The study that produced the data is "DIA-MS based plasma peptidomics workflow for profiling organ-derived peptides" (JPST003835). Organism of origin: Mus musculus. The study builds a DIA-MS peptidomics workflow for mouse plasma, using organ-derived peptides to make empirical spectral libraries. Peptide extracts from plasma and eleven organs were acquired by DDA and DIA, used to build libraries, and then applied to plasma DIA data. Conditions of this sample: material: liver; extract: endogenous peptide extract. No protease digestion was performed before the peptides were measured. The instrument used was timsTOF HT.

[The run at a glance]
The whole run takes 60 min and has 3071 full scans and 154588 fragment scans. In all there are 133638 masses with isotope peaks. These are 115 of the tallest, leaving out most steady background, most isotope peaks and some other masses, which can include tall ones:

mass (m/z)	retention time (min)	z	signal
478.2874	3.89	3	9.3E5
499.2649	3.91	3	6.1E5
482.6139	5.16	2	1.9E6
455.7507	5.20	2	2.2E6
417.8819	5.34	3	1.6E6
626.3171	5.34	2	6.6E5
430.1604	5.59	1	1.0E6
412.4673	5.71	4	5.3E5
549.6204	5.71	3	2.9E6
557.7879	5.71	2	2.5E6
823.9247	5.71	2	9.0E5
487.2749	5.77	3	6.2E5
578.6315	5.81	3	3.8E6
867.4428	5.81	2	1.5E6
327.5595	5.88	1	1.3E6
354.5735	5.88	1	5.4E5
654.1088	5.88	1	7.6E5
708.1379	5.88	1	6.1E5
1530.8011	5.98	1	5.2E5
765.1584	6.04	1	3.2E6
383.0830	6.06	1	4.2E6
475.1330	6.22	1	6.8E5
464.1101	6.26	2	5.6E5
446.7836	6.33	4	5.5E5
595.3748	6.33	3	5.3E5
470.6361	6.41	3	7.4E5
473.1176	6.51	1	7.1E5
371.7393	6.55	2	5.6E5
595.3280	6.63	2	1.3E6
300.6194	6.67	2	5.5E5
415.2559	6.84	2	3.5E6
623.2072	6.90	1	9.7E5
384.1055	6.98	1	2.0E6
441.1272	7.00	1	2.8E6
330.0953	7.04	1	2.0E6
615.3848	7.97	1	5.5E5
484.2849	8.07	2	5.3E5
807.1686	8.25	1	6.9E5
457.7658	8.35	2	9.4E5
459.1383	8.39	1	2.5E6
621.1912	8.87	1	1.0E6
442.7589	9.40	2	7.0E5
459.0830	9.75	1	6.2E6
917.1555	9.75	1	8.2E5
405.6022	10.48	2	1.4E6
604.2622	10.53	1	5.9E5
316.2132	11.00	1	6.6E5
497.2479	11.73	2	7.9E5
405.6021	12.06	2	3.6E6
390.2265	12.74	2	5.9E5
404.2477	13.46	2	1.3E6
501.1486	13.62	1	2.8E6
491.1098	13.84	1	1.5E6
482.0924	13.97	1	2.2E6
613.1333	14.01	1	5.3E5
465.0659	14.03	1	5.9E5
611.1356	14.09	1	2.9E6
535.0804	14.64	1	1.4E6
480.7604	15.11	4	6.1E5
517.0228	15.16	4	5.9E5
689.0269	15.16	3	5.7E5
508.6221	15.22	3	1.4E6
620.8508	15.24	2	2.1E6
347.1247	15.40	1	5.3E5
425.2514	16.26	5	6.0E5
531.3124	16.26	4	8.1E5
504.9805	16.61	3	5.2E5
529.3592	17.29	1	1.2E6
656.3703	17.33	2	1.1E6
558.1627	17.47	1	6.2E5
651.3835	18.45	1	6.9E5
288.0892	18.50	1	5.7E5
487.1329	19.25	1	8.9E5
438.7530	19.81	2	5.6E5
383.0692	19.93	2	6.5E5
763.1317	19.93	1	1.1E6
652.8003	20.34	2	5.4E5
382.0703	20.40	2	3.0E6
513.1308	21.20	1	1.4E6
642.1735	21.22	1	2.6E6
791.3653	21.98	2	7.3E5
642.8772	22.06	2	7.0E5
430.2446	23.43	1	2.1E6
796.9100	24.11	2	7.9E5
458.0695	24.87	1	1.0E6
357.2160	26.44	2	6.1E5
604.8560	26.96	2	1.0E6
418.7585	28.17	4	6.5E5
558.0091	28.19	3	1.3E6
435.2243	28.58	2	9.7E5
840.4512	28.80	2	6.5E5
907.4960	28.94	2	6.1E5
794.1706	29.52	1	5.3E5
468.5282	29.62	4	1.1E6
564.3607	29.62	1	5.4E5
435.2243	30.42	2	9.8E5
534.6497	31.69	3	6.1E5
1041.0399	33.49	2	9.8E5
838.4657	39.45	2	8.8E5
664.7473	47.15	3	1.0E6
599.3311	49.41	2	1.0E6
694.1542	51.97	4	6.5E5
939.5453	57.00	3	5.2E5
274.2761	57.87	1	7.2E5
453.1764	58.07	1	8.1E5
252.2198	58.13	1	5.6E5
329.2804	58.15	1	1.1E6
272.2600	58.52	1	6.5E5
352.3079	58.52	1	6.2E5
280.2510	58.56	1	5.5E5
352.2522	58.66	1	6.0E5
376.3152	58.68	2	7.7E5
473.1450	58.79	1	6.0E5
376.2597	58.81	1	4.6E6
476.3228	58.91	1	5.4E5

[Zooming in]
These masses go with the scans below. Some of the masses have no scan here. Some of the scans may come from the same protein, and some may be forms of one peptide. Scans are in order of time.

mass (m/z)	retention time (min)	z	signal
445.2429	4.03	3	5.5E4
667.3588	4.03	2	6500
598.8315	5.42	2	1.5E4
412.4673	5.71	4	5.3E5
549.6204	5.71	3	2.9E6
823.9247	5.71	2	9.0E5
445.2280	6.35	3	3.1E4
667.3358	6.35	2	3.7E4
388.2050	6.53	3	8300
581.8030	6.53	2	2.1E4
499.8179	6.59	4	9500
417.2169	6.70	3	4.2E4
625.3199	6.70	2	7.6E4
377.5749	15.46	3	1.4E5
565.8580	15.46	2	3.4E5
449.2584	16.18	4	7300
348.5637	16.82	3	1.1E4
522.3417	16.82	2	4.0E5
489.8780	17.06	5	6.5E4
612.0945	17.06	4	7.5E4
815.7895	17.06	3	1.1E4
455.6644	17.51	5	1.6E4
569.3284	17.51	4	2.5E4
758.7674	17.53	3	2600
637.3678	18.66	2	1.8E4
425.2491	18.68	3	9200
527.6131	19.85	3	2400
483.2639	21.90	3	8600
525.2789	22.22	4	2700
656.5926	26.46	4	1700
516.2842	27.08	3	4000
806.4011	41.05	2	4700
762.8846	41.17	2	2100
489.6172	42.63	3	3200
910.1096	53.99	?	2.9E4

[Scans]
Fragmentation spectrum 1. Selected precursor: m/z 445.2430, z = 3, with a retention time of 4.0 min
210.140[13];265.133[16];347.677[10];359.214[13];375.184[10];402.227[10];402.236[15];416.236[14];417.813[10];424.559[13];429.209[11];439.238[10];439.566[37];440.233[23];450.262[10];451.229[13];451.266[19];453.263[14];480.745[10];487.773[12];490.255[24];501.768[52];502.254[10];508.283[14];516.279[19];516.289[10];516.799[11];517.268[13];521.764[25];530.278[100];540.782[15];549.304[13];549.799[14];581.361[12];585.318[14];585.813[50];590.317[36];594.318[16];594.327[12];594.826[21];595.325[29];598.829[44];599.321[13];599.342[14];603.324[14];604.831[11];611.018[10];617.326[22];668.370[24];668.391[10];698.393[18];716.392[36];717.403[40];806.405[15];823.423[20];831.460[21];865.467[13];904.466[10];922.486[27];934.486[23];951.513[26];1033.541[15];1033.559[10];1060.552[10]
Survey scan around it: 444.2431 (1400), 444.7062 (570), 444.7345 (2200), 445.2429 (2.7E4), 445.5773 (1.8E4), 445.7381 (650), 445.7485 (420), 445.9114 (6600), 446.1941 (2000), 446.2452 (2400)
Interpreted peaks: 549.304 -> y10²⁺; 598.829 -> y11²⁺; 359.214 -> b6²⁺; 831.460 -> b7; 416.236 -> b7²⁺; 501.768 -> b9²⁺; 530.278 -> b10²⁺; 594.327 -> b11²⁺; 429.209 -> y4-NH3; 540.782 -> y10-NH3²⁺; 590.317 -> y11-NH3²⁺; 490.255 -> b4-NH3; 521.764 -> b10-NH3²⁺; 585.318 -> b11-H2O²⁺; 585.813 -> b11-NH3²⁺; 439.238 -> precursor-H2O³⁺; 439.566 -> precursor-NH3³⁺
Best hit: HVNRPINGNGKQ
Confidence: very high, 99%

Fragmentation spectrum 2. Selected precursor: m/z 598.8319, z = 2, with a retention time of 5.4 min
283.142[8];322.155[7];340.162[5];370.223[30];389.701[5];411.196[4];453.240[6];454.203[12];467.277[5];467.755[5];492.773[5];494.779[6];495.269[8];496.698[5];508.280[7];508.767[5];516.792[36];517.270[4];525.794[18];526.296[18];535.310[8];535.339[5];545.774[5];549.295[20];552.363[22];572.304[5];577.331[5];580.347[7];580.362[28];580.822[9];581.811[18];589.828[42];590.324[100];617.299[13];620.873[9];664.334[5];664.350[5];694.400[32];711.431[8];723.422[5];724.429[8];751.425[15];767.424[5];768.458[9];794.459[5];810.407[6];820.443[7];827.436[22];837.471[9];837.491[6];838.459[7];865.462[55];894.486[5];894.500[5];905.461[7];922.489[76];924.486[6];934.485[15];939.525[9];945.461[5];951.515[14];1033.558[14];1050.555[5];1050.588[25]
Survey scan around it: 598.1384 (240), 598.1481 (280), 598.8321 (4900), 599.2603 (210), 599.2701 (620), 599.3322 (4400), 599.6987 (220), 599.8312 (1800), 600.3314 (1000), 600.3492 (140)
Compared with scan 1, this peptide measures about 137.06 Da lighter. Recurring here: scan 1's y10²⁺. Moved by the same mass, divided by the ion's charge: that scan's b7 to 694.400 (b6 here), b11²⁺ to 525.794 (b10²⁺ here).
Interpreted peaks: 617.299 -> y6; 827.436 -> y8; 549.295 -> y10²⁺; 370.223 -> b3; 467.277 -> b4; 580.362 -> b5; 694.400 -> b6; 751.425 -> b7; 865.462 -> b8; 922.489 -> b9; 1050.588 -> b10; 525.794 -> b10²⁺; 810.407 -> y8-NH3; 905.461 -> b9-NH3; 453.240 -> b9-NH3²⁺; 1033.558 -> b10-NH3; 516.792 -> b10-H2O²⁺; 552.363 -> a5; 837.471 -> a8; 589.828 -> precursor-H2O²⁺; 590.324 -> precursor-NH3²⁺; 526.296 -> b10²⁺ isotope
Best hit: VNRPINGNGKQ
Confidence: very high, 99%

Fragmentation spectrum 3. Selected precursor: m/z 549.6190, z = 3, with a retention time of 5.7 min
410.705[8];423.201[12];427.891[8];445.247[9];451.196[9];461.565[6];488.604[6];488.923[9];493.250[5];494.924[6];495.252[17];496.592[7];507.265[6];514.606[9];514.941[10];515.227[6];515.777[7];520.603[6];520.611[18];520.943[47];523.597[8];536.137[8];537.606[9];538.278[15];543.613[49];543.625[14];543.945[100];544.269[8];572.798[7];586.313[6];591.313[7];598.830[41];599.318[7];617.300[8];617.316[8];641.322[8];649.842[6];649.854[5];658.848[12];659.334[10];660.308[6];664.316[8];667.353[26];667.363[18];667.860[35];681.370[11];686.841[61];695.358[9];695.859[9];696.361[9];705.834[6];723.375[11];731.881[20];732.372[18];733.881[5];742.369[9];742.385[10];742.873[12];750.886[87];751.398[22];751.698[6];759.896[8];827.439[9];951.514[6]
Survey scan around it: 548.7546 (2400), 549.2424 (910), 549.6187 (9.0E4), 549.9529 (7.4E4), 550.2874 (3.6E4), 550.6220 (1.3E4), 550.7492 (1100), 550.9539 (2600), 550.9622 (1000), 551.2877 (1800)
Compared with scan 1, the neutral mass is about 313.13 Da heavier. Recurring here: that scan's y11²⁺. Moved by the same mass, divided by the ion's charge: scan 1's b6²⁺ to 515.777 (b9²⁺ here), b7²⁺ to 572.798 (b10²⁺ here), b10²⁺ to 686.841 (b13²⁺ here), b11²⁺ to 750.886 (b14²⁺ here).
Interpreted peaks: 617.300 -> y6; 827.439 -> y8; 598.830 -> y11²⁺; 667.363 -> y12²⁺; 731.881 -> y13²⁺; 520.611 -> y14³⁺; 451.196 -> b4; 410.705 -> b7²⁺; 515.777 -> b9²⁺; 572.798 -> b10²⁺; 686.841 -> b13²⁺; 750.886 -> b14²⁺; 658.848 -> y12-NH3²⁺; 723.375 -> y13-NH3²⁺; 507.265 -> b9-NH3²⁺; 742.369 -> b14-NH3²⁺; 423.201 -> a4; 543.613 -> precursor-H2O³⁺; 543.945 -> precursor-NH3³⁺; 742.873 -> b14-NH3²⁺ isotope
Best hit: SPEHVNRPINGNGKQ
Confidence: very high, 99%

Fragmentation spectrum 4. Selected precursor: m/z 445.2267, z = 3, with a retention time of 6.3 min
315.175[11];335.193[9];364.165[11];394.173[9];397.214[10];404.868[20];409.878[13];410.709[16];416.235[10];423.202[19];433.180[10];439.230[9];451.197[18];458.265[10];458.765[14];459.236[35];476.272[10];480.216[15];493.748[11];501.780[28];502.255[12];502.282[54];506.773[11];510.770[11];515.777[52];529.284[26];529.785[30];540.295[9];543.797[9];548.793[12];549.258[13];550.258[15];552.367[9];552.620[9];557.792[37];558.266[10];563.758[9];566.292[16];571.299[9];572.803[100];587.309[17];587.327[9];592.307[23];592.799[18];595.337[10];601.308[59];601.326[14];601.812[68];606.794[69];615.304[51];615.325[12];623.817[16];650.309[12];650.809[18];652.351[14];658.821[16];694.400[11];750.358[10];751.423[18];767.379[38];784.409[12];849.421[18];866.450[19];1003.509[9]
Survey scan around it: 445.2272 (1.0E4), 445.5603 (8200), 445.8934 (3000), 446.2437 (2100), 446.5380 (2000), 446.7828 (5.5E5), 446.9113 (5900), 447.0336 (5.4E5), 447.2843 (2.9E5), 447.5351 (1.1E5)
Against scan 3, this peptide measures about 313.18 Da lighter. The peaks in common include that scan's b4, b7²⁺, b9²⁺ and b10²⁺. Moved by the same mass, divided by the ion's charge: that scan's y12²⁺ to 510.770 (y9²⁺ here).
Interpreted peaks: 784.409 -> y7; 510.770 -> y9²⁺; 623.817 -> y11²⁺; 451.197 -> b4; 550.258 -> b5; 410.709 -> b7²⁺; 459.236 -> b8²⁺; 515.777 -> b9²⁺; 572.803 -> b10²⁺; 601.308 -> b11²⁺; 767.379 -> y7-NH3; 866.450 -> y8-NH3; 1003.509 -> y9-NH3; 502.255 -> y9-NH3²⁺; 566.292 -> y10-H2O²⁺; 615.304 -> y11-NH3²⁺; 433.180 -> b4-H2O; 506.773 -> b9-H2O²⁺; 592.307 -> b11-H2O²⁺; 592.799 -> b11-NH3²⁺; 423.202 -> a4; 439.230 -> precursor-H2O³⁺; 364.165 -> internal PEH; 601.812 -> b11²⁺ isotope
Best hit: SPEHVNRPINGN
Confidence: very high, 99%

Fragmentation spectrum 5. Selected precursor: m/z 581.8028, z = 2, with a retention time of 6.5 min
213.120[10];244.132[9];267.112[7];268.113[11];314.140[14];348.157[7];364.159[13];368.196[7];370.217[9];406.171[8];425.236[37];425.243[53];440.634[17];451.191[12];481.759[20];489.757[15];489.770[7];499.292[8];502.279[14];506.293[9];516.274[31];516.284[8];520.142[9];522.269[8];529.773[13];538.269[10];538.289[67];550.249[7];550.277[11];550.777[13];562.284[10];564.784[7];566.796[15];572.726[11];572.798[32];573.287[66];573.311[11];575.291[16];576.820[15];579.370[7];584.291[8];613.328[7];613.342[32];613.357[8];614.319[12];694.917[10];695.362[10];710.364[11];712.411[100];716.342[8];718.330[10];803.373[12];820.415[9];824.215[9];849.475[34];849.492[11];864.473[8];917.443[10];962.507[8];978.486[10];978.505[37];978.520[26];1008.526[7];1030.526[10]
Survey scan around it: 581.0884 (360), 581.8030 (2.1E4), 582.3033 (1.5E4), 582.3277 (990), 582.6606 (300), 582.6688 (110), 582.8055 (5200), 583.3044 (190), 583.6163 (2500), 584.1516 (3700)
Against scan 4, this peptide measures about 171.07 Da lighter. Recurring here: that scan's b4. Moved by the same mass, divided by the ion's charge: scan 4's y7 to 613.342 (y5 here), y9²⁺ to 425.236 (y7²⁺ here), y11²⁺ to 538.289 (y9²⁺ here).
Interpreted peaks: 499.292 -> y4; 613.342 -> y5; 712.411 -> y6; 849.475 -> y7; 425.236 -> y7²⁺; 978.505 -> y8; 489.757 -> y8²⁺; 538.289 -> y9²⁺; 314.140 -> b3; 451.191 -> b4; 820.415 -> b7; 917.443 -> b8; 1030.526 -> b9; 529.773 -> y9-NH3²⁺; 803.373 -> b7-NH3; 572.798 -> precursor-H2O²⁺; 573.287 -> precursor-NH3²⁺; 364.159 -> internal PEH; 370.217 -> internal VNR
Best hit: SPEHVNRPIN
Confidence: very high, 99%

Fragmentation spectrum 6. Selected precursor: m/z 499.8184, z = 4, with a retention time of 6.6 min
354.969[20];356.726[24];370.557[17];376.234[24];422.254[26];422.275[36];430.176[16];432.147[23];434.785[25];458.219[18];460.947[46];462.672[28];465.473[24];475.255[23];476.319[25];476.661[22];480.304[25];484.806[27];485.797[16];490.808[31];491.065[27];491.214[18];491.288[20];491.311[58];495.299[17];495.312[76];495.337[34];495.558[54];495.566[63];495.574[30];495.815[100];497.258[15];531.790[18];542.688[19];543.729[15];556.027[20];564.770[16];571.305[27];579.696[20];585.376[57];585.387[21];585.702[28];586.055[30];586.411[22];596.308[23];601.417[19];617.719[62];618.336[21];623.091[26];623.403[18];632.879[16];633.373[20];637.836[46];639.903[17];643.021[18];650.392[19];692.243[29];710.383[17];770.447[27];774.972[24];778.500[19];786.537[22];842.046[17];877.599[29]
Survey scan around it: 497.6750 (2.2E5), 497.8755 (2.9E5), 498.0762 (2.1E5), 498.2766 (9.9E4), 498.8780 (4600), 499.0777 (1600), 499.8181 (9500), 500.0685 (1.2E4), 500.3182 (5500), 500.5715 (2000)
Interpreted peaks: 601.417 -> y5; 842.046 -> y14²⁺; 585.376 -> y15³⁺; 571.305 -> b5; 632.879 -> b11-H2O²⁺; 633.373 -> b11-NH3²⁺; 774.972 -> b14-NH3²⁺; 495.312 -> precursor-H2O⁴⁺; 495.558 -> precursor-NH3⁴⁺; 495.566 -> precursor-H2O⁴⁺ isotope; 495.815 -> precursor-H2O⁴⁺ 2nd isotope
Best hit: ELAKEVRKEKALGIRKK
Confidence: moderate, 70%
Alternative assignments: another sequence or form, very low, 30%

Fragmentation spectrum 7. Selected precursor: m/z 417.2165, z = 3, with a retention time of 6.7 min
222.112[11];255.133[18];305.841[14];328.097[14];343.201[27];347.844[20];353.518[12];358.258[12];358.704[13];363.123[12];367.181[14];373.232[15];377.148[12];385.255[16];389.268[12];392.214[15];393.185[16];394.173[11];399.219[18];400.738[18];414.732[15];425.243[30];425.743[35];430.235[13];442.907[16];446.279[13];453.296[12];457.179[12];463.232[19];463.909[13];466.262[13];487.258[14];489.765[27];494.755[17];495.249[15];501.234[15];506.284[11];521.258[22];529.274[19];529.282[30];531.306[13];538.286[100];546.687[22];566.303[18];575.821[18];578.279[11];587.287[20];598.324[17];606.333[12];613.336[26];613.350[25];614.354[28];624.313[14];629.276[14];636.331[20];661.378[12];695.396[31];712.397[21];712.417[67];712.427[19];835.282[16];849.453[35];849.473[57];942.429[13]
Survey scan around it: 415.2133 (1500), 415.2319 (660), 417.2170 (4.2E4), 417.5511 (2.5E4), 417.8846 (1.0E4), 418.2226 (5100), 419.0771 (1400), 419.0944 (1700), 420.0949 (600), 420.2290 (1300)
Relative to scan 5, the neutral mass is about 87.04 Da heavier. Shared peaks include scan 5's y5, y6, y7, y7²⁺, y8²⁺ and y9²⁺.
Interpreted peaks: 343.201 -> y3; 613.336 -> y5; 712.417 -> y6; 849.473 -> y7; 425.243 -> y7²⁺; 489.765 -> y8²⁺; 538.286 -> y9²⁺; 695.396 -> y6-NH3; 529.282 -> y9-H2O²⁺; 463.232 -> internal PEHV
Best hit: SSPEHVNRPIN
Confidence: very high, 99%

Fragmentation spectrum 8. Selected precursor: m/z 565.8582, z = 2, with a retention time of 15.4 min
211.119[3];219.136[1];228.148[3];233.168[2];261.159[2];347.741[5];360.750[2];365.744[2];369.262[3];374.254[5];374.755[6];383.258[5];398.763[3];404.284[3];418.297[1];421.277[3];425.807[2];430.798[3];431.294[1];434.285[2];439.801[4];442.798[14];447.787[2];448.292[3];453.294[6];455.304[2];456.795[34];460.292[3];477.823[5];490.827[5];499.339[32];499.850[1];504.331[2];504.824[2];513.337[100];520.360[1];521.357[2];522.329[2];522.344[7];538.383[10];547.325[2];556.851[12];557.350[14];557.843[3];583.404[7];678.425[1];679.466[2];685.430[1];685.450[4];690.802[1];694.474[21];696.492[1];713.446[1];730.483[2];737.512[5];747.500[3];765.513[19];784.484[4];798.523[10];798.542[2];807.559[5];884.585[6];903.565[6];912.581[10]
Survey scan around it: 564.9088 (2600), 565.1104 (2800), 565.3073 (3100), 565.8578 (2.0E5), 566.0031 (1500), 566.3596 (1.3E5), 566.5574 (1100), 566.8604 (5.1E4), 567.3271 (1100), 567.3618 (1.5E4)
Interpreted peaks: 219.136 -> y2; 678.425 -> y6; 903.565 -> y8; 228.148 -> b2; 453.294 -> b4; 694.474 -> b6; 347.741 -> b6²⁺; 765.513 -> b7; 383.258 -> b7²⁺; 912.581 -> b8; 456.795 -> b8²⁺; 513.337 -> b9²⁺; 547.325 -> y5-H2O; 211.119 -> b2-NH3; 747.500 -> b7-H2O; 374.254 -> b7-H2O²⁺; 447.787 -> b8-H2O²⁺; 504.331 -> b9-H2O²⁺; 504.824 -> b9-NH3²⁺; 884.585 -> a8; 556.851 -> precursor-H2O²⁺; 557.350 -> precursor-NH3²⁺; 233.168 -> internal FL-CO; 261.159 -> internal FL; 460.292 -> internal IKAF
Best hit: ARPKIKAFLS
Confidence: very high, 99%

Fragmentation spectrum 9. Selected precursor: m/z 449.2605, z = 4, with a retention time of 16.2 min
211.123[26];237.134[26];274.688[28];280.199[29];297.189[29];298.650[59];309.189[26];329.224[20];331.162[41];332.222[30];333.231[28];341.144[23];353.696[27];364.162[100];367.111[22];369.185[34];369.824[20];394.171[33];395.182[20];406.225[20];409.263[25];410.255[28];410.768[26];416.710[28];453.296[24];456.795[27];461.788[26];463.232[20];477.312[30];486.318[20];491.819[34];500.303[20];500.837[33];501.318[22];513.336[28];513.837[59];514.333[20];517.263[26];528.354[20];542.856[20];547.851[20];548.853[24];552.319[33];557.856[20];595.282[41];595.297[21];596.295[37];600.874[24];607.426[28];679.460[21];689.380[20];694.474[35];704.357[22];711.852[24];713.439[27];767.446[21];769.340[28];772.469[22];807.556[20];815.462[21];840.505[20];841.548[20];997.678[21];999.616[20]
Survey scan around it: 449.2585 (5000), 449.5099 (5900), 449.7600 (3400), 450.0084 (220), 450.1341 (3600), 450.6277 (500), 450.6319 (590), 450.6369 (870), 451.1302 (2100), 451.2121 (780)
Compared with scan 8, this peptide measures about 663.31 Da heavier. Shared peaks include scan 8's b4, b6, b8²⁺ and b9²⁺.
Interpreted peaks: 369.185 -> y3; 595.282 -> y5; 769.340 -> y7; 453.296 -> b4; 694.474 -> b6; 456.795 -> b8²⁺; 513.336 -> b9²⁺; 211.123 -> b2-NH3; 274.688 -> b5-H2O²⁺; 547.851 -> b10-H2O²⁺
Best hit: ARPKIKAFLSSPEHVN
Confidence: high, 90%

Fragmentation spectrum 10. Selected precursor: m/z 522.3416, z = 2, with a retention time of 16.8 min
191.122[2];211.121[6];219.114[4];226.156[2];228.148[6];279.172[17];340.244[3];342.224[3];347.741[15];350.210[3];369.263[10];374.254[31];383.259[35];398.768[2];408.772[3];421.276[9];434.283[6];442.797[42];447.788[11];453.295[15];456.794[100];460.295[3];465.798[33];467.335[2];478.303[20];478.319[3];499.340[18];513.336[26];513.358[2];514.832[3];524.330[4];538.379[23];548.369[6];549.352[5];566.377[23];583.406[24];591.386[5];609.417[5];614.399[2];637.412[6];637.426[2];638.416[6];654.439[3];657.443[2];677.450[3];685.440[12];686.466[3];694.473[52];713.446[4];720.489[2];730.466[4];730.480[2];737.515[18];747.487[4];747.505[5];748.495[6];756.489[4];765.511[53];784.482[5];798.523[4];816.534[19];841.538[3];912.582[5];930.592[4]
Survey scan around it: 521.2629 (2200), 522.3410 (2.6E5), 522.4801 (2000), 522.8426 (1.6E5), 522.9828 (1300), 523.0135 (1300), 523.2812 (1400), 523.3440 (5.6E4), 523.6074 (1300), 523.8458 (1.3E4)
Against scan 8, this peptide measures about 87.03 Da lighter. Shared peaks include that scan's b2, b4, b6, b6²⁺, b7, b7²⁺, b8 and b8²⁺. Shifted by that mass: scan 8's y6 to 591.386 (y5 here), y8 to 816.534 (y7 here).
Interpreted peaks: 279.172 -> y2; 350.210 -> y3; 478.303 -> y4; 591.386 -> y5; 816.534 -> y7; 408.772 -> y7²⁺; 228.148 -> b2; 453.295 -> b4; 566.377 -> b5; 694.473 -> b6; 347.741 -> b6²⁺; 765.511 -> b7; 383.259 -> b7²⁺; 912.582 -> b8; 456.794 -> b8²⁺; 460.295 -> y4-H2O; 211.121 -> b2-NH3; 548.369 -> b5-H2O; 549.352 -> b5-NH3; 677.450 -> b6-NH3; 747.505 -> b7-H2O; 748.495 -> b7-NH3; 374.254 -> b7-H2O²⁺; 447.788 -> b8-H2O²⁺; 737.515 -> a7; 513.336 -> precursor-H2O²⁺; 219.114 -> internal AF; 226.156 -> internal PK; 467.335 -> internal PKIK; 685.440 -> internal PKIKAF
Best hit: ARPKIKAFL
Confidence: very high, 99%

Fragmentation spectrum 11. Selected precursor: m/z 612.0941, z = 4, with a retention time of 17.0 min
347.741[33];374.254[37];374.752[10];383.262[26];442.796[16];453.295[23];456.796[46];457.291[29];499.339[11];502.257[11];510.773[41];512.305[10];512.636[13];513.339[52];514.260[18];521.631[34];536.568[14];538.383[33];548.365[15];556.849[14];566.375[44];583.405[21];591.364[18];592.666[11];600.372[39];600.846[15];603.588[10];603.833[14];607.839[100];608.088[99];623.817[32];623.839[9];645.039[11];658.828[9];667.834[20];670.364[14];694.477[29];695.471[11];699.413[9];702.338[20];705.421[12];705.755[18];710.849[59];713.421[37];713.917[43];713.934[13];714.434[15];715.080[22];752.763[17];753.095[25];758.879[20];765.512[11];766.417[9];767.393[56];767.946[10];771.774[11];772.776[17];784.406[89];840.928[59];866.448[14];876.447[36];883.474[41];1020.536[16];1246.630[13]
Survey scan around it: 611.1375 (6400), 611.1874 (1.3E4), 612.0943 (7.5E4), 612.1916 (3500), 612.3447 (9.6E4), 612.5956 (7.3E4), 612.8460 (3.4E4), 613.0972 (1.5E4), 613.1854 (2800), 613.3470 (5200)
Against scan 9, this peptide measures about 651.33 Da heavier. Recurring here: scan 9's b4, b6, b8²⁺ and b9²⁺. Shifted by that mass: scan 9's y3 to 1020.536 (y9 here), y5 to 1246.630 (y11 here).
Interpreted peaks: 514.260 -> y5; 670.364 -> y6; 784.406 -> y7; 883.474 -> y8; 1020.536 -> y9; 510.773 -> y9²⁺; 1246.630 -> y11; 623.817 -> y11²⁺; 710.849 -> y13²⁺; 767.393 -> y14²⁺; 840.928 -> y15²⁺; 876.447 -> y16²⁺; 453.295 -> b4; 566.375 -> b5; 694.477 -> b6; 347.741 -> b6²⁺; 765.512 -> b7; 383.262 -> b7²⁺; 456.796 -> b8²⁺; 513.339 -> b9²⁺; 556.849 -> b10²⁺; 600.372 -> b11²⁺; 713.421 -> b13²⁺; 521.631 -> b14³⁺; 592.666 -> b16³⁺; 752.763 -> b20³⁺; 771.774 -> b21³⁺; 866.448 -> y8-NH3; 502.257 -> y9-NH3²⁺; 658.828 -> y12-NH3²⁺; 702.338 -> y13-NH3²⁺; 758.879 -> y14-NH3²⁺; 548.365 -> b5-H2O; 374.254 -> b7-H2O²⁺; 374.752 -> b7-NH3²⁺; 591.364 -> b11-H2O²⁺; 538.383 -> a5; 607.839 -> precursor-NH3⁴⁺; 608.088 -> precursor-NH3⁴⁺ isotope; 713.917 -> b13²⁺ isotope; 753.095 -> b20³⁺ isotope
Best hit: ARPKIKAFLSSPEHVNRPINGN
Confidence: very high, 99%

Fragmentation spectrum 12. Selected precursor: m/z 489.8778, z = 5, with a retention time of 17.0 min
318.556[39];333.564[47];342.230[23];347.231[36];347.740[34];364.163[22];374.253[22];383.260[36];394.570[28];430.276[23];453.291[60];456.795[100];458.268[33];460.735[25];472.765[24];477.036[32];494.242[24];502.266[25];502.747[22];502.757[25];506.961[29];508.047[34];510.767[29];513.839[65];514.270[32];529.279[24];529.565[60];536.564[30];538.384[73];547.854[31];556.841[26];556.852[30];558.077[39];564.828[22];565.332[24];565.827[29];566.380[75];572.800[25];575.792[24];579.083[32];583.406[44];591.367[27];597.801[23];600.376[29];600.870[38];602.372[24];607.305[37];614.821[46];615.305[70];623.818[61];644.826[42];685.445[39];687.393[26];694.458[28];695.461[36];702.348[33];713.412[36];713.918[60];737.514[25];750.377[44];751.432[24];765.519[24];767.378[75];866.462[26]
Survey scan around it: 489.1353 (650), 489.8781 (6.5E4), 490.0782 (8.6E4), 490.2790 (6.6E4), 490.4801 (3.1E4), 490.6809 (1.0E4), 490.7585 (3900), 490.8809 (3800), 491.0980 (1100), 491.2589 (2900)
The same neutral mass as scan 11, in a different charge state and at about the same time. The peaks in common include scan 11's b8²⁺, b10²⁺, b11²⁺, b13²⁺, y5, y9²⁺, y11²⁺ and y14²⁺.
Interpreted peaks: 514.270 -> y5; 510.767 -> y9²⁺; 623.818 -> y11²⁺; 767.378 -> y14²⁺; 453.291 -> b4; 566.380 -> b5; 347.740 -> b6²⁺; 765.519 -> b7; 383.260 -> b7²⁺; 456.795 -> b8²⁺; 556.852 -> b10²⁺; 600.376 -> b11²⁺; 713.412 -> b13²⁺; 866.462 -> y8-NH3; 502.266 -> y9-NH3²⁺; 614.821 -> y11-H2O²⁺; 615.305 -> y11-NH3²⁺; 702.348 -> y13-NH3²⁺; 374.253 -> b7-H2O²⁺; 547.854 -> b10-H2O²⁺; 591.367 -> b11-H2O²⁺; 538.384 -> a5; 737.514 -> a7; 364.163 -> internal PEH; 685.445 -> internal PKIKAF; 713.918 -> b13²⁺ isotope
Best hit: ARPKIKAFLSSPEHVNRPINGN
Confidence: high, 90%

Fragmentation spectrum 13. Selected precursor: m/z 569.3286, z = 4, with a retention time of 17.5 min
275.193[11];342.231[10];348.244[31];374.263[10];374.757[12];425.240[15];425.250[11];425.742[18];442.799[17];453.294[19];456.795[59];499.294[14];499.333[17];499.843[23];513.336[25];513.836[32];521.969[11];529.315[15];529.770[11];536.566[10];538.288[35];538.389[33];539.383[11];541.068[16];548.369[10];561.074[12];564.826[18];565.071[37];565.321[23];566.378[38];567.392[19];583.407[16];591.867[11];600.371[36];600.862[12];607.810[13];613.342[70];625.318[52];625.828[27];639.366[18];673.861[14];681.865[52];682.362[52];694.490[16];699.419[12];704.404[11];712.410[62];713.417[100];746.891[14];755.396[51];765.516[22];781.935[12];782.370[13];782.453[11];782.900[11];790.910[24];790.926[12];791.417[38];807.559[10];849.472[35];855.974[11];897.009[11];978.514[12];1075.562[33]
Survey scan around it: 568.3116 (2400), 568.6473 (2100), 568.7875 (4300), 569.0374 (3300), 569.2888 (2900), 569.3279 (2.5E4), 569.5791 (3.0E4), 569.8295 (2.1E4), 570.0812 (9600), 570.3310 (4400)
Against scan 11, this peptide measures about 171.06 Da lighter. Recurring here: scan 11's b4, b5, b7, b8²⁺, b9²⁺, b11²⁺ and b13²⁺. Moved by the same mass, divided by the ion's charge: that scan's y6 to 499.294 (y4 here), y7 to 613.342 (y5 here), y8 to 712.410 (y6 here), y9 to 849.472 (y7 here), y9²⁺ to 425.240 (y7²⁺ here).
Interpreted peaks: 499.294 -> y4; 613.342 -> y5; 712.410 -> y6; 849.472 -> y7; 425.240 -> y7²⁺; 978.514 -> y8; 1075.562 -> y9; 538.288 -> y9²⁺; 625.318 -> y11²⁺; 681.865 -> y12²⁺; 755.396 -> y13²⁺; 790.910 -> y14²⁺; 453.294 -> b4; 566.378 -> b5; 765.516 -> b7; 456.795 -> b8²⁺; 513.336 -> b9²⁺; 600.371 -> b11²⁺; 713.417 -> b13²⁺; 781.935 -> b14²⁺; 529.770 -> y9-NH3²⁺; 746.891 -> y13-NH3²⁺; 548.369 -> b5-H2O; 704.404 -> b13-H2O²⁺; 564.826 -> precursor-H2O⁴⁺; 565.071 -> precursor-NH3⁴⁺; 513.836 -> b9²⁺ isotope; 565.321 -> precursor-NH3⁴⁺ isotope; 682.362 -> y12²⁺ isotope; 791.417 -> y14²⁺ isotope
Best hit: ARPKIKAFLSSPEHVNRPIN
Confidence: very high, 99%

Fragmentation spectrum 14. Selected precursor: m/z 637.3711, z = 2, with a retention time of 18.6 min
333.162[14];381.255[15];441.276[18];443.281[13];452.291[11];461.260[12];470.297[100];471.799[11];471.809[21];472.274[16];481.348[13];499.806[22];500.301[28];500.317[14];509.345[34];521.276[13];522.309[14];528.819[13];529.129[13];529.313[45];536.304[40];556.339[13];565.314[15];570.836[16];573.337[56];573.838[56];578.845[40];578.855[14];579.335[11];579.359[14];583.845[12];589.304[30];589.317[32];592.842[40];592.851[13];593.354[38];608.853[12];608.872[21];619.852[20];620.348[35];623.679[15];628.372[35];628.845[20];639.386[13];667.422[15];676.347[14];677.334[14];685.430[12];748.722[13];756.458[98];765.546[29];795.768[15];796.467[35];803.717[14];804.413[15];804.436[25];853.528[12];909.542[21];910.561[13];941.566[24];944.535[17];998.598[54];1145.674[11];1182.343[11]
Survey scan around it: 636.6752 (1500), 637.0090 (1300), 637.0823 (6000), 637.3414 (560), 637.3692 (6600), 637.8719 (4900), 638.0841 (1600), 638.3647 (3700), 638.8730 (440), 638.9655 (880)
Interpreted peaks: 470.297 -> y5; 685.430 -> y7; 756.458 -> y8; 941.566 -> y10; 998.598 -> y11; 499.806 -> y11²⁺; 1145.674 -> y12; 573.337 -> y12²⁺; 608.853 -> y13²⁺; 589.304 -> b7; 676.347 -> b8; 804.436 -> b9; 536.304 -> b12²⁺; 592.842 -> b13²⁺; 667.422 -> y7-H2O; 583.845 -> b13-H2O²⁺; 628.372 -> precursor-H2O²⁺; 628.845 -> precursor-NH3²⁺; 573.838 -> y12²⁺ isotope
Best hit: GAFGGKASKPGLLA
Confidence: very high, 99%

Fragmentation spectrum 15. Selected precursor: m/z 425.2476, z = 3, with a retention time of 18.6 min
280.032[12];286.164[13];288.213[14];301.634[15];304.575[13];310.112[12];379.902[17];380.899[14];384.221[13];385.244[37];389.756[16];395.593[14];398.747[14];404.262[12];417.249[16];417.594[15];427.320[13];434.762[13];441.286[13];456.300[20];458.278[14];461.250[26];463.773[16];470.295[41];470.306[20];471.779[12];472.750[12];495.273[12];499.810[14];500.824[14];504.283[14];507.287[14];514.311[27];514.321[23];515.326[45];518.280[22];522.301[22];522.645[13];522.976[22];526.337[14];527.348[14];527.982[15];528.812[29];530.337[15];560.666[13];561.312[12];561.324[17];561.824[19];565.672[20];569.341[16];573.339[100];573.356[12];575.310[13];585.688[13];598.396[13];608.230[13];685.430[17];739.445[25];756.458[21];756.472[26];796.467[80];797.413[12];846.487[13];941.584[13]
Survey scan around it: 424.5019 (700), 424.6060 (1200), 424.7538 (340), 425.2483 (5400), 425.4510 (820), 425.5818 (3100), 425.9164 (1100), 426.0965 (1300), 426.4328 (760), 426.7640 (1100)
Same neutral mass as scan 14, at another charge and at about the same time. Recurring here: scan 14's y5, y7, y8, y10, y11²⁺ and y12²⁺.
Interpreted peaks: 470.295 -> y5; 598.396 -> y6; 685.430 -> y7; 756.458 -> y8; 941.584 -> y10; 499.810 -> y11²⁺; 573.339 -> y12²⁺; 518.280 -> b6; 739.445 -> y8-NH3
Best hit: GAFGGKASKPGLLA
Confidence: very high, 99%

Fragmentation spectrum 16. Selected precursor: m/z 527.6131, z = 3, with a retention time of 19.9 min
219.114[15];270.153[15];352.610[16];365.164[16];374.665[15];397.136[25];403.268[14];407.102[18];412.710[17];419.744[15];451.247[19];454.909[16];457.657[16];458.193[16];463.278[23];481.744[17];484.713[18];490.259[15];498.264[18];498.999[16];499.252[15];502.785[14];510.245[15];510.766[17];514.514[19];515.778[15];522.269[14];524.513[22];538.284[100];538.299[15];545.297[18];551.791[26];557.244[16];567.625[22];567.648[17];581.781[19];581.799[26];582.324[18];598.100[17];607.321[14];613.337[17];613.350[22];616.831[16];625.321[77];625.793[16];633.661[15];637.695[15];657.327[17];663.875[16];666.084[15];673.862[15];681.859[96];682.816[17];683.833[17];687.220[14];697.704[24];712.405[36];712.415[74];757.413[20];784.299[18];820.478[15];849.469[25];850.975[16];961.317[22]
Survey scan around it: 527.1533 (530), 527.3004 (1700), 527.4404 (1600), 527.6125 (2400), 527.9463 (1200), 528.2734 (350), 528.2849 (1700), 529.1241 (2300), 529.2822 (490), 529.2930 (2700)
Against scan 7, this peptide measures about 331.19 Da heavier. The peaks in common include that scan's y5, y6, y7 and y9²⁺.
Interpreted peaks: 613.337 -> y5; 712.405 -> y6; 849.469 -> y7; 538.284 -> y9²⁺; 581.799 -> y10²⁺; 625.321 -> y11²⁺; 681.859 -> y12²⁺; 454.909 -> y12³⁺; 219.114 -> b2
Best hit: AFLSSPEHVNRPIN
Confidence: very high, 99%

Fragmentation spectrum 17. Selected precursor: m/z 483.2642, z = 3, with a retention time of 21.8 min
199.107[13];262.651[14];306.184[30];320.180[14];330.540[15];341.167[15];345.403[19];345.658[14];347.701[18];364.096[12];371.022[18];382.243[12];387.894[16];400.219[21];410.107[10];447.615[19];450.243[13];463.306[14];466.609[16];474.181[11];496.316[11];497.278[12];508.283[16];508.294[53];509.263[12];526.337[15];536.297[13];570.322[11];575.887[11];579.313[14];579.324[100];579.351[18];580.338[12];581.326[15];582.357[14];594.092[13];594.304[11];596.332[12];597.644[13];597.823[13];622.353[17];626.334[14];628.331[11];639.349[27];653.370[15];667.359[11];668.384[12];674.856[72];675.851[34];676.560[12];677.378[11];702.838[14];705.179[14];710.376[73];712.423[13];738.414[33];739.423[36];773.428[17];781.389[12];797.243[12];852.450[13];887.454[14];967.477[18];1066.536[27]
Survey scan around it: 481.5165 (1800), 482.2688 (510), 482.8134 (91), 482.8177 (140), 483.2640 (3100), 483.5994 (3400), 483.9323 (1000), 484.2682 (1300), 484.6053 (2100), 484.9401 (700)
Interpreted peaks: 508.283 -> y4; 579.324 -> y5; 710.376 -> y6; 781.389 -> y7; 852.450 -> y8; 967.477 -> y9; 1066.536 -> y10; 597.823 -> y11²⁺; 626.334 -> y12²⁺; 674.856 -> y13²⁺; 450.243 -> y13³⁺; 382.243 -> b4; 596.332 -> b6; 738.414 -> b8; 463.306 -> b5-H2O; 579.313 -> b6-NH3; 400.219 -> internal GKVD
Best hit: VPGKVDAAMAGRIY
Confidence: very high, 99%

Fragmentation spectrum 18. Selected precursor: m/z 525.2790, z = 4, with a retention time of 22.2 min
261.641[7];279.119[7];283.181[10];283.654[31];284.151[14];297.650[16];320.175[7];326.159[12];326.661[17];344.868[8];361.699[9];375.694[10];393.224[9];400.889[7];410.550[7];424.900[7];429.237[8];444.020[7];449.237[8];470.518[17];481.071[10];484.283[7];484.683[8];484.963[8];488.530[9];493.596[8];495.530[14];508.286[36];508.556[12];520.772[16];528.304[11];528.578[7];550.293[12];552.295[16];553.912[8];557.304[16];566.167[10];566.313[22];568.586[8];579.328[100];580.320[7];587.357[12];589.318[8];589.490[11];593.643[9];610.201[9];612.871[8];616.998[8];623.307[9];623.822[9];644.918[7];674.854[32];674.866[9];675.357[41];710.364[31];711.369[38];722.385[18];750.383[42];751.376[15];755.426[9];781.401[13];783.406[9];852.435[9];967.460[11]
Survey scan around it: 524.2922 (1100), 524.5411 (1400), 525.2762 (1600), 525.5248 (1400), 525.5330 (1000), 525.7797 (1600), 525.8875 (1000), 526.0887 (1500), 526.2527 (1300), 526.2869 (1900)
Compared with scan 17, the neutral mass is about 650.32 Da heavier. Recurring here: scan 17's y4, y5, y6, y7, y8, y9 and y13²⁺.
Interpreted peaks: 508.286 -> y4; 579.328 -> y5; 710.364 -> y6; 781.401 -> y7; 852.435 -> y8; 967.460 -> y9; 674.854 -> y13²⁺; 297.650 -> b4²⁺; 326.159 -> b5²⁺; 750.383 -> b6; 375.694 -> b6²⁺; 566.313 -> b10²⁺; 623.822 -> b11²⁺; 557.304 -> b10-H2O²⁺; 751.376 -> b14-H2O²⁺; 429.237 -> a3; 722.385 -> a6; 520.772 -> precursor-H2O⁴⁺; 675.357 -> y13²⁺ isotope
Best hit: RNWHGVPGKVDAAMAGRIY
Confidence: very high, 99%

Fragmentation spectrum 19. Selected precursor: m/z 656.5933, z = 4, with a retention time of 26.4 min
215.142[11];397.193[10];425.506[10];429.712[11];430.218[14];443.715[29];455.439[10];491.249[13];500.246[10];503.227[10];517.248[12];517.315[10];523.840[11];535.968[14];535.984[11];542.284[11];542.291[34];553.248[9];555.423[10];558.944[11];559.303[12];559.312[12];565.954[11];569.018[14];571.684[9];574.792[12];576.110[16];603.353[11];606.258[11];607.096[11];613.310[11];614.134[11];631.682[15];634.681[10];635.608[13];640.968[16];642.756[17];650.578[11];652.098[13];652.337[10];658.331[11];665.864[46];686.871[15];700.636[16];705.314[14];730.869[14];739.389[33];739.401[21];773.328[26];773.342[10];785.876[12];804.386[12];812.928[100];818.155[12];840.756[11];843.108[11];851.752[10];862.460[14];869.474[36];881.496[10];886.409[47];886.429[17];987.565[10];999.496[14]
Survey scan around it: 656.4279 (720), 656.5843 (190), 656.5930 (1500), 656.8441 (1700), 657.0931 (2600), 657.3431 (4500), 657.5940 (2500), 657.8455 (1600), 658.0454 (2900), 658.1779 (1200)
Interpreted peaks: 705.314 -> y6; 804.386 -> y7; 559.303 -> y10²⁺; 665.864 -> y12²⁺; 739.389 -> y13²⁺; 812.928 -> y14²⁺; 542.284 -> y14³⁺; 869.474 -> y15²⁺; 773.328 -> b7; 886.409 -> b8; 443.715 -> b8²⁺; 999.496 -> b9; 500.246 -> b9²⁺; 730.869 -> y13-NH3²⁺; 491.249 -> b9-H2O²⁺; 652.098 -> precursor-H2O⁴⁺; 652.337 -> precursor-NH3⁴⁺
Best hit: PSKESDELIFFVNGKKVTERNAD
Confidence: high, 90%

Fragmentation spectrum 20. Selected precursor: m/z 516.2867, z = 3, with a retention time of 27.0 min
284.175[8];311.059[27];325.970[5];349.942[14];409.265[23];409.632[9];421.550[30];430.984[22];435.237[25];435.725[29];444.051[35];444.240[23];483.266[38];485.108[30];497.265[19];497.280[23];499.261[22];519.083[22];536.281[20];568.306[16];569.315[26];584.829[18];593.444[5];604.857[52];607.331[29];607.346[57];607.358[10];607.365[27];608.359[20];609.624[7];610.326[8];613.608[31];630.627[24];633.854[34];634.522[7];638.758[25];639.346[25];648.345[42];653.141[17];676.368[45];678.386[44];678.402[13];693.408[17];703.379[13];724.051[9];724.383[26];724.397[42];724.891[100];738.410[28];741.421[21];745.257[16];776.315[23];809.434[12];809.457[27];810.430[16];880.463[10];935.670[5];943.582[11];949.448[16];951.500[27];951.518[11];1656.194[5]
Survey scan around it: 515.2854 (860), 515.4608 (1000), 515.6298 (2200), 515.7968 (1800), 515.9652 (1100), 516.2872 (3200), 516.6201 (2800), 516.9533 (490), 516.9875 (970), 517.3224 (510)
Against scan 17, the neutral mass is about 99.07 Da heavier. Recurring here: that scan's b8. Shifted by that mass: scan 17's y4 to 607.358 (y5 here), y5 to 678.386 (y6 here), y6 to 809.434 (y7 here), y7 to 880.463 (y8 here), y8 to 951.500 (y9 here).
Interpreted peaks: 607.358 -> y5; 678.386 -> y6; 809.434 -> y7; 880.463 -> y8; 951.500 -> y9; 724.383 -> y14²⁺; 738.410 -> b8; 435.237 -> b9²⁺; 499.261 -> b11²⁺; 633.854 -> b13²⁺; 568.306 -> b12-H2O²⁺
Best hit: VPGKVDAAMAGRIYV
Confidence: very high, 99%

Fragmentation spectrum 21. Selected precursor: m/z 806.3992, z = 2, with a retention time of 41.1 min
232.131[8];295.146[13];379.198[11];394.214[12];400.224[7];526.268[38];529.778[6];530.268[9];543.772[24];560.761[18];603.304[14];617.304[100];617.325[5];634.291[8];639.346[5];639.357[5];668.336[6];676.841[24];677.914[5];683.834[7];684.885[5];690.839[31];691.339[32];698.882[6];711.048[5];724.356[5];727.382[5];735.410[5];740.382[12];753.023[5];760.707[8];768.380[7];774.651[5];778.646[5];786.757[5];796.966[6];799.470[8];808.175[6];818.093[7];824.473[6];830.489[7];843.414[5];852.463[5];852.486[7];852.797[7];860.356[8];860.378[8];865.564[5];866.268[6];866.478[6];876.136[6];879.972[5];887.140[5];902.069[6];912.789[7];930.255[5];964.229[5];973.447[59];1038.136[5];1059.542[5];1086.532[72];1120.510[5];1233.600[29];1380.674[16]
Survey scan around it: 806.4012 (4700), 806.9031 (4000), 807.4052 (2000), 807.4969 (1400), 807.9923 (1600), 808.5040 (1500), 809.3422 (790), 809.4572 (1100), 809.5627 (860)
Interpreted peaks: 232.131 -> y2; 379.198 -> y3; 526.268 -> y4; 639.346 -> y5; 400.224 -> b4; 860.356 -> b8; 973.447 -> b9; 1086.532 -> b10; 543.772 -> b10²⁺; 1233.600 -> b11; 617.304 -> b11²⁺; 1380.674 -> b12; 690.839 -> b12²⁺; 740.382 -> b13²⁺; 735.410 -> y6-NH3; 295.146 -> internal FF; 394.214 -> internal FFV; 691.339 -> b12²⁺ isotope
Best hit: SPSKESDELIFFVN
Confidence: very high, 99%

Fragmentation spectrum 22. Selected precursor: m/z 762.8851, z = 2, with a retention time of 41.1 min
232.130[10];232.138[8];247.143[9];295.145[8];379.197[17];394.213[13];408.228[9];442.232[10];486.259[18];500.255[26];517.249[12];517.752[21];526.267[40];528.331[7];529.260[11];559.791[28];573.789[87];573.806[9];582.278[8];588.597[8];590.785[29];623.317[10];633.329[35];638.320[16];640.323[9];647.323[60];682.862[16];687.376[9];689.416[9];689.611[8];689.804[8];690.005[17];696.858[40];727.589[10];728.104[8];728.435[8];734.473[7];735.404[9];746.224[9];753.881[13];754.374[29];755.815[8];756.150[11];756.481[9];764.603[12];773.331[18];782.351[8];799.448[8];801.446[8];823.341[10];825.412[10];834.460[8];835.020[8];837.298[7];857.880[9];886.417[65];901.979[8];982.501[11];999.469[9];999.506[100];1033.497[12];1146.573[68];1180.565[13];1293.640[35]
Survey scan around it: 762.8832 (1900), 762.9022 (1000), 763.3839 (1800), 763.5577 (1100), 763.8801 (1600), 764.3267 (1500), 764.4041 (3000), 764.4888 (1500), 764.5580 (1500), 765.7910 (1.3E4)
Against scan 21, this peptide measures about 87.03 Da lighter. Shared peaks include scan 21's y2, y3 and y4. Shifted by that mass, divided by the ion's charge: scan 21's b8 to 773.331 (b7 here), b9 to 886.417 (b8 here), b10 to 999.506 (b9 here), b10²⁺ to 500.255 (b9²⁺ here), b11 to 1146.573 (b10 here).
Interpreted peaks: 232.130 -> y2; 379.197 -> y3; 526.267 -> y4; 442.232 -> b4; 529.260 -> b5; 773.331 -> b7; 886.417 -> b8; 999.506 -> b9; 500.255 -> b9²⁺; 1146.573 -> b10; 573.789 -> b10²⁺; 1293.640 -> b11; 647.323 -> b11²⁺; 696.858 -> b12²⁺; 735.404 -> y6-NH3; 638.320 -> b11-H2O²⁺; 753.881 -> precursor-H2O²⁺; 754.374 -> precursor-NH3²⁺; 247.143 -> internal FV; 295.145 -> internal FF; 394.213 -> internal FFV; 408.228 -> internal IFF
Best hit: PSKESDELIFFVN
Confidence: very high, 99%

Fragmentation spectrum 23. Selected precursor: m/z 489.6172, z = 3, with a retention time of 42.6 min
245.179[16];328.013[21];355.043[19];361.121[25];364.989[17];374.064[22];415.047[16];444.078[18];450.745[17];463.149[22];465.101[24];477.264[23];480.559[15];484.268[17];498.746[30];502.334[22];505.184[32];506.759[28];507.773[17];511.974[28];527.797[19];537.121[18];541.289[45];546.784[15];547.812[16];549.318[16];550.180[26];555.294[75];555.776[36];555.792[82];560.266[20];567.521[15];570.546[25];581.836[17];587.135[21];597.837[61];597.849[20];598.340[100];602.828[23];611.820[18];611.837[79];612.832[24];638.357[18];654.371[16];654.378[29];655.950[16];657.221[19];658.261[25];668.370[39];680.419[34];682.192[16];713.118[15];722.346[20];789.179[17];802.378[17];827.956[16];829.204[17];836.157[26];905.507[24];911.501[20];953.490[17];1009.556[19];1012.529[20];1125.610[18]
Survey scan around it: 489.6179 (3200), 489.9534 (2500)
Interpreted peaks: 658.261 -> b6; 1012.529 -> b9; 555.294 -> b10²⁺; 611.837 -> b11²⁺; 668.370 -> b12²⁺; 546.784 -> b10-NH3²⁺; 602.828 -> b11-H2O²⁺; 555.792 -> b10²⁺ isotope
Best hit: AGYNHDKLIPLLL
Confidence: high, 90%

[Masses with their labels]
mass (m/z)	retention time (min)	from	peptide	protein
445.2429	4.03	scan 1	HVNRPINGNGKQ	Gstp1 (or a close relative)
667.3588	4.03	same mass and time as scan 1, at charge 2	HVNRPINGNGKQ	Gstp1 (or a close relative)
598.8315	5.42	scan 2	VNRPINGNGKQ	Gstp1 (or a close relative)
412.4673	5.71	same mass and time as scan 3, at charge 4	SPEHVNRPINGNGKQ	Gstp1 (or a close relative)
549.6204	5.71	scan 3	SPEHVNRPINGNGKQ	Gstp1 (or a close relative)
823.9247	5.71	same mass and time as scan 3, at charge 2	SPEHVNRPINGNGKQ	Gstp1 (or a close relative)
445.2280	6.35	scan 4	SPEHVNRPINGN	Gstp1 (or a close relative)
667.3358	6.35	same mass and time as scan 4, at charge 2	SPEHVNRPINGN	Gstp1 (or a close relative)
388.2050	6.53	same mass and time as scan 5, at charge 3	SPEHVNRPIN	Gstp1 (or a close relative)
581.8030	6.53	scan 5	SPEHVNRPIN	Gstp1 (or a close relative)
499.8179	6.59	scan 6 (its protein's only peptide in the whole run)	ELAKEVRKEKALGIRKK (uncertain)	S100a13, if the peptide is right (rests on one peptide)
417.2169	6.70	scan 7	SSPEHVNRPIN	Gstp1 (or a close relative)
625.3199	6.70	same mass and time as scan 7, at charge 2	SSPEHVNRPIN	Gstp1 (or a close relative)
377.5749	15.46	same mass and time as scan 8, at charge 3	ARPKIKAFLS	Gstp1 (or a close relative)
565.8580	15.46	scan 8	ARPKIKAFLS	Gstp1 (or a close relative)
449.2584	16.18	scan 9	ARPKIKAFLSSPEHVN	Gstp1 (or a close relative)
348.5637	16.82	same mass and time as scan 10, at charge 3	ARPKIKAFL	Gstp1 (or a close relative)
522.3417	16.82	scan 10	ARPKIKAFL	Gstp1 (or a close relative)
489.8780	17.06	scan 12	ARPKIKAFLSSPEHVNRPINGN	Gstp1 (or a close relative)
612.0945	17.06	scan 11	ARPKIKAFLSSPEHVNRPINGN	Gstp1 (or a close relative)
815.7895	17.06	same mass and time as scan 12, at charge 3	ARPKIKAFLSSPEHVNRPINGN	Gstp1 (or a close relative)
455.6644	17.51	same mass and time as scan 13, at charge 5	ARPKIKAFLSSPEHVNRPIN	Gstp1 (or a close relative)
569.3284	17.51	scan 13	ARPKIKAFLSSPEHVNRPIN	Gstp1 (or a close relative)
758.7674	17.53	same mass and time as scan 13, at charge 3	ARPKIKAFLSSPEHVNRPIN	Gstp1 (or a close relative)
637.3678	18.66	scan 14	GAFGGKASKPGLLA	Aox3
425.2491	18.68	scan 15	GAFGGKASKPGLLA	Aox3
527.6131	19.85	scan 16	AFLSSPEHVNRPIN	Gstp1 (or a close relative)
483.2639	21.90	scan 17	VPGKVDAAMAGRIY	Vtn
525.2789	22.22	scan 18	RNWHGVPGKVDAAMAGRIY	Vtn
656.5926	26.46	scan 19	PSKESDELIFFVNGKKVTERNAD	Aox3
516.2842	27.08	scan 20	VPGKVDAAMAGRIYV	Vtn
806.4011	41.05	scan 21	SPSKESDELIFFVN	Aox3
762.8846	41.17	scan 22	PSKESDELIFFVN	Aox3
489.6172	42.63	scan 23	AGYNHDKLIPLLL	Nomo1
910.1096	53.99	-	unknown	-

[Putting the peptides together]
- Scans 1, 2, 3, 4, 5, 7, 8, 9, 10, 11, 12, 13 and 16: 12 peptides of Glutathione S-transferase P 1 (Gstp1, P19157). These scans cover residues 186-210 of its 210 residues. Each could also come from a close relative.
- Scans 14, 15, 19, 21 and 22: 4 peptides of Aldehyde oxidase 3 (Aox3, G3X982). These scans cover residues 2-25 and 801-814 of its 1335 residues.
- Scans 17, 18 and 20: 3 peptides of Vitronectin (Vtn, P29788). These scans cover residues 336-355 of its 478 residues.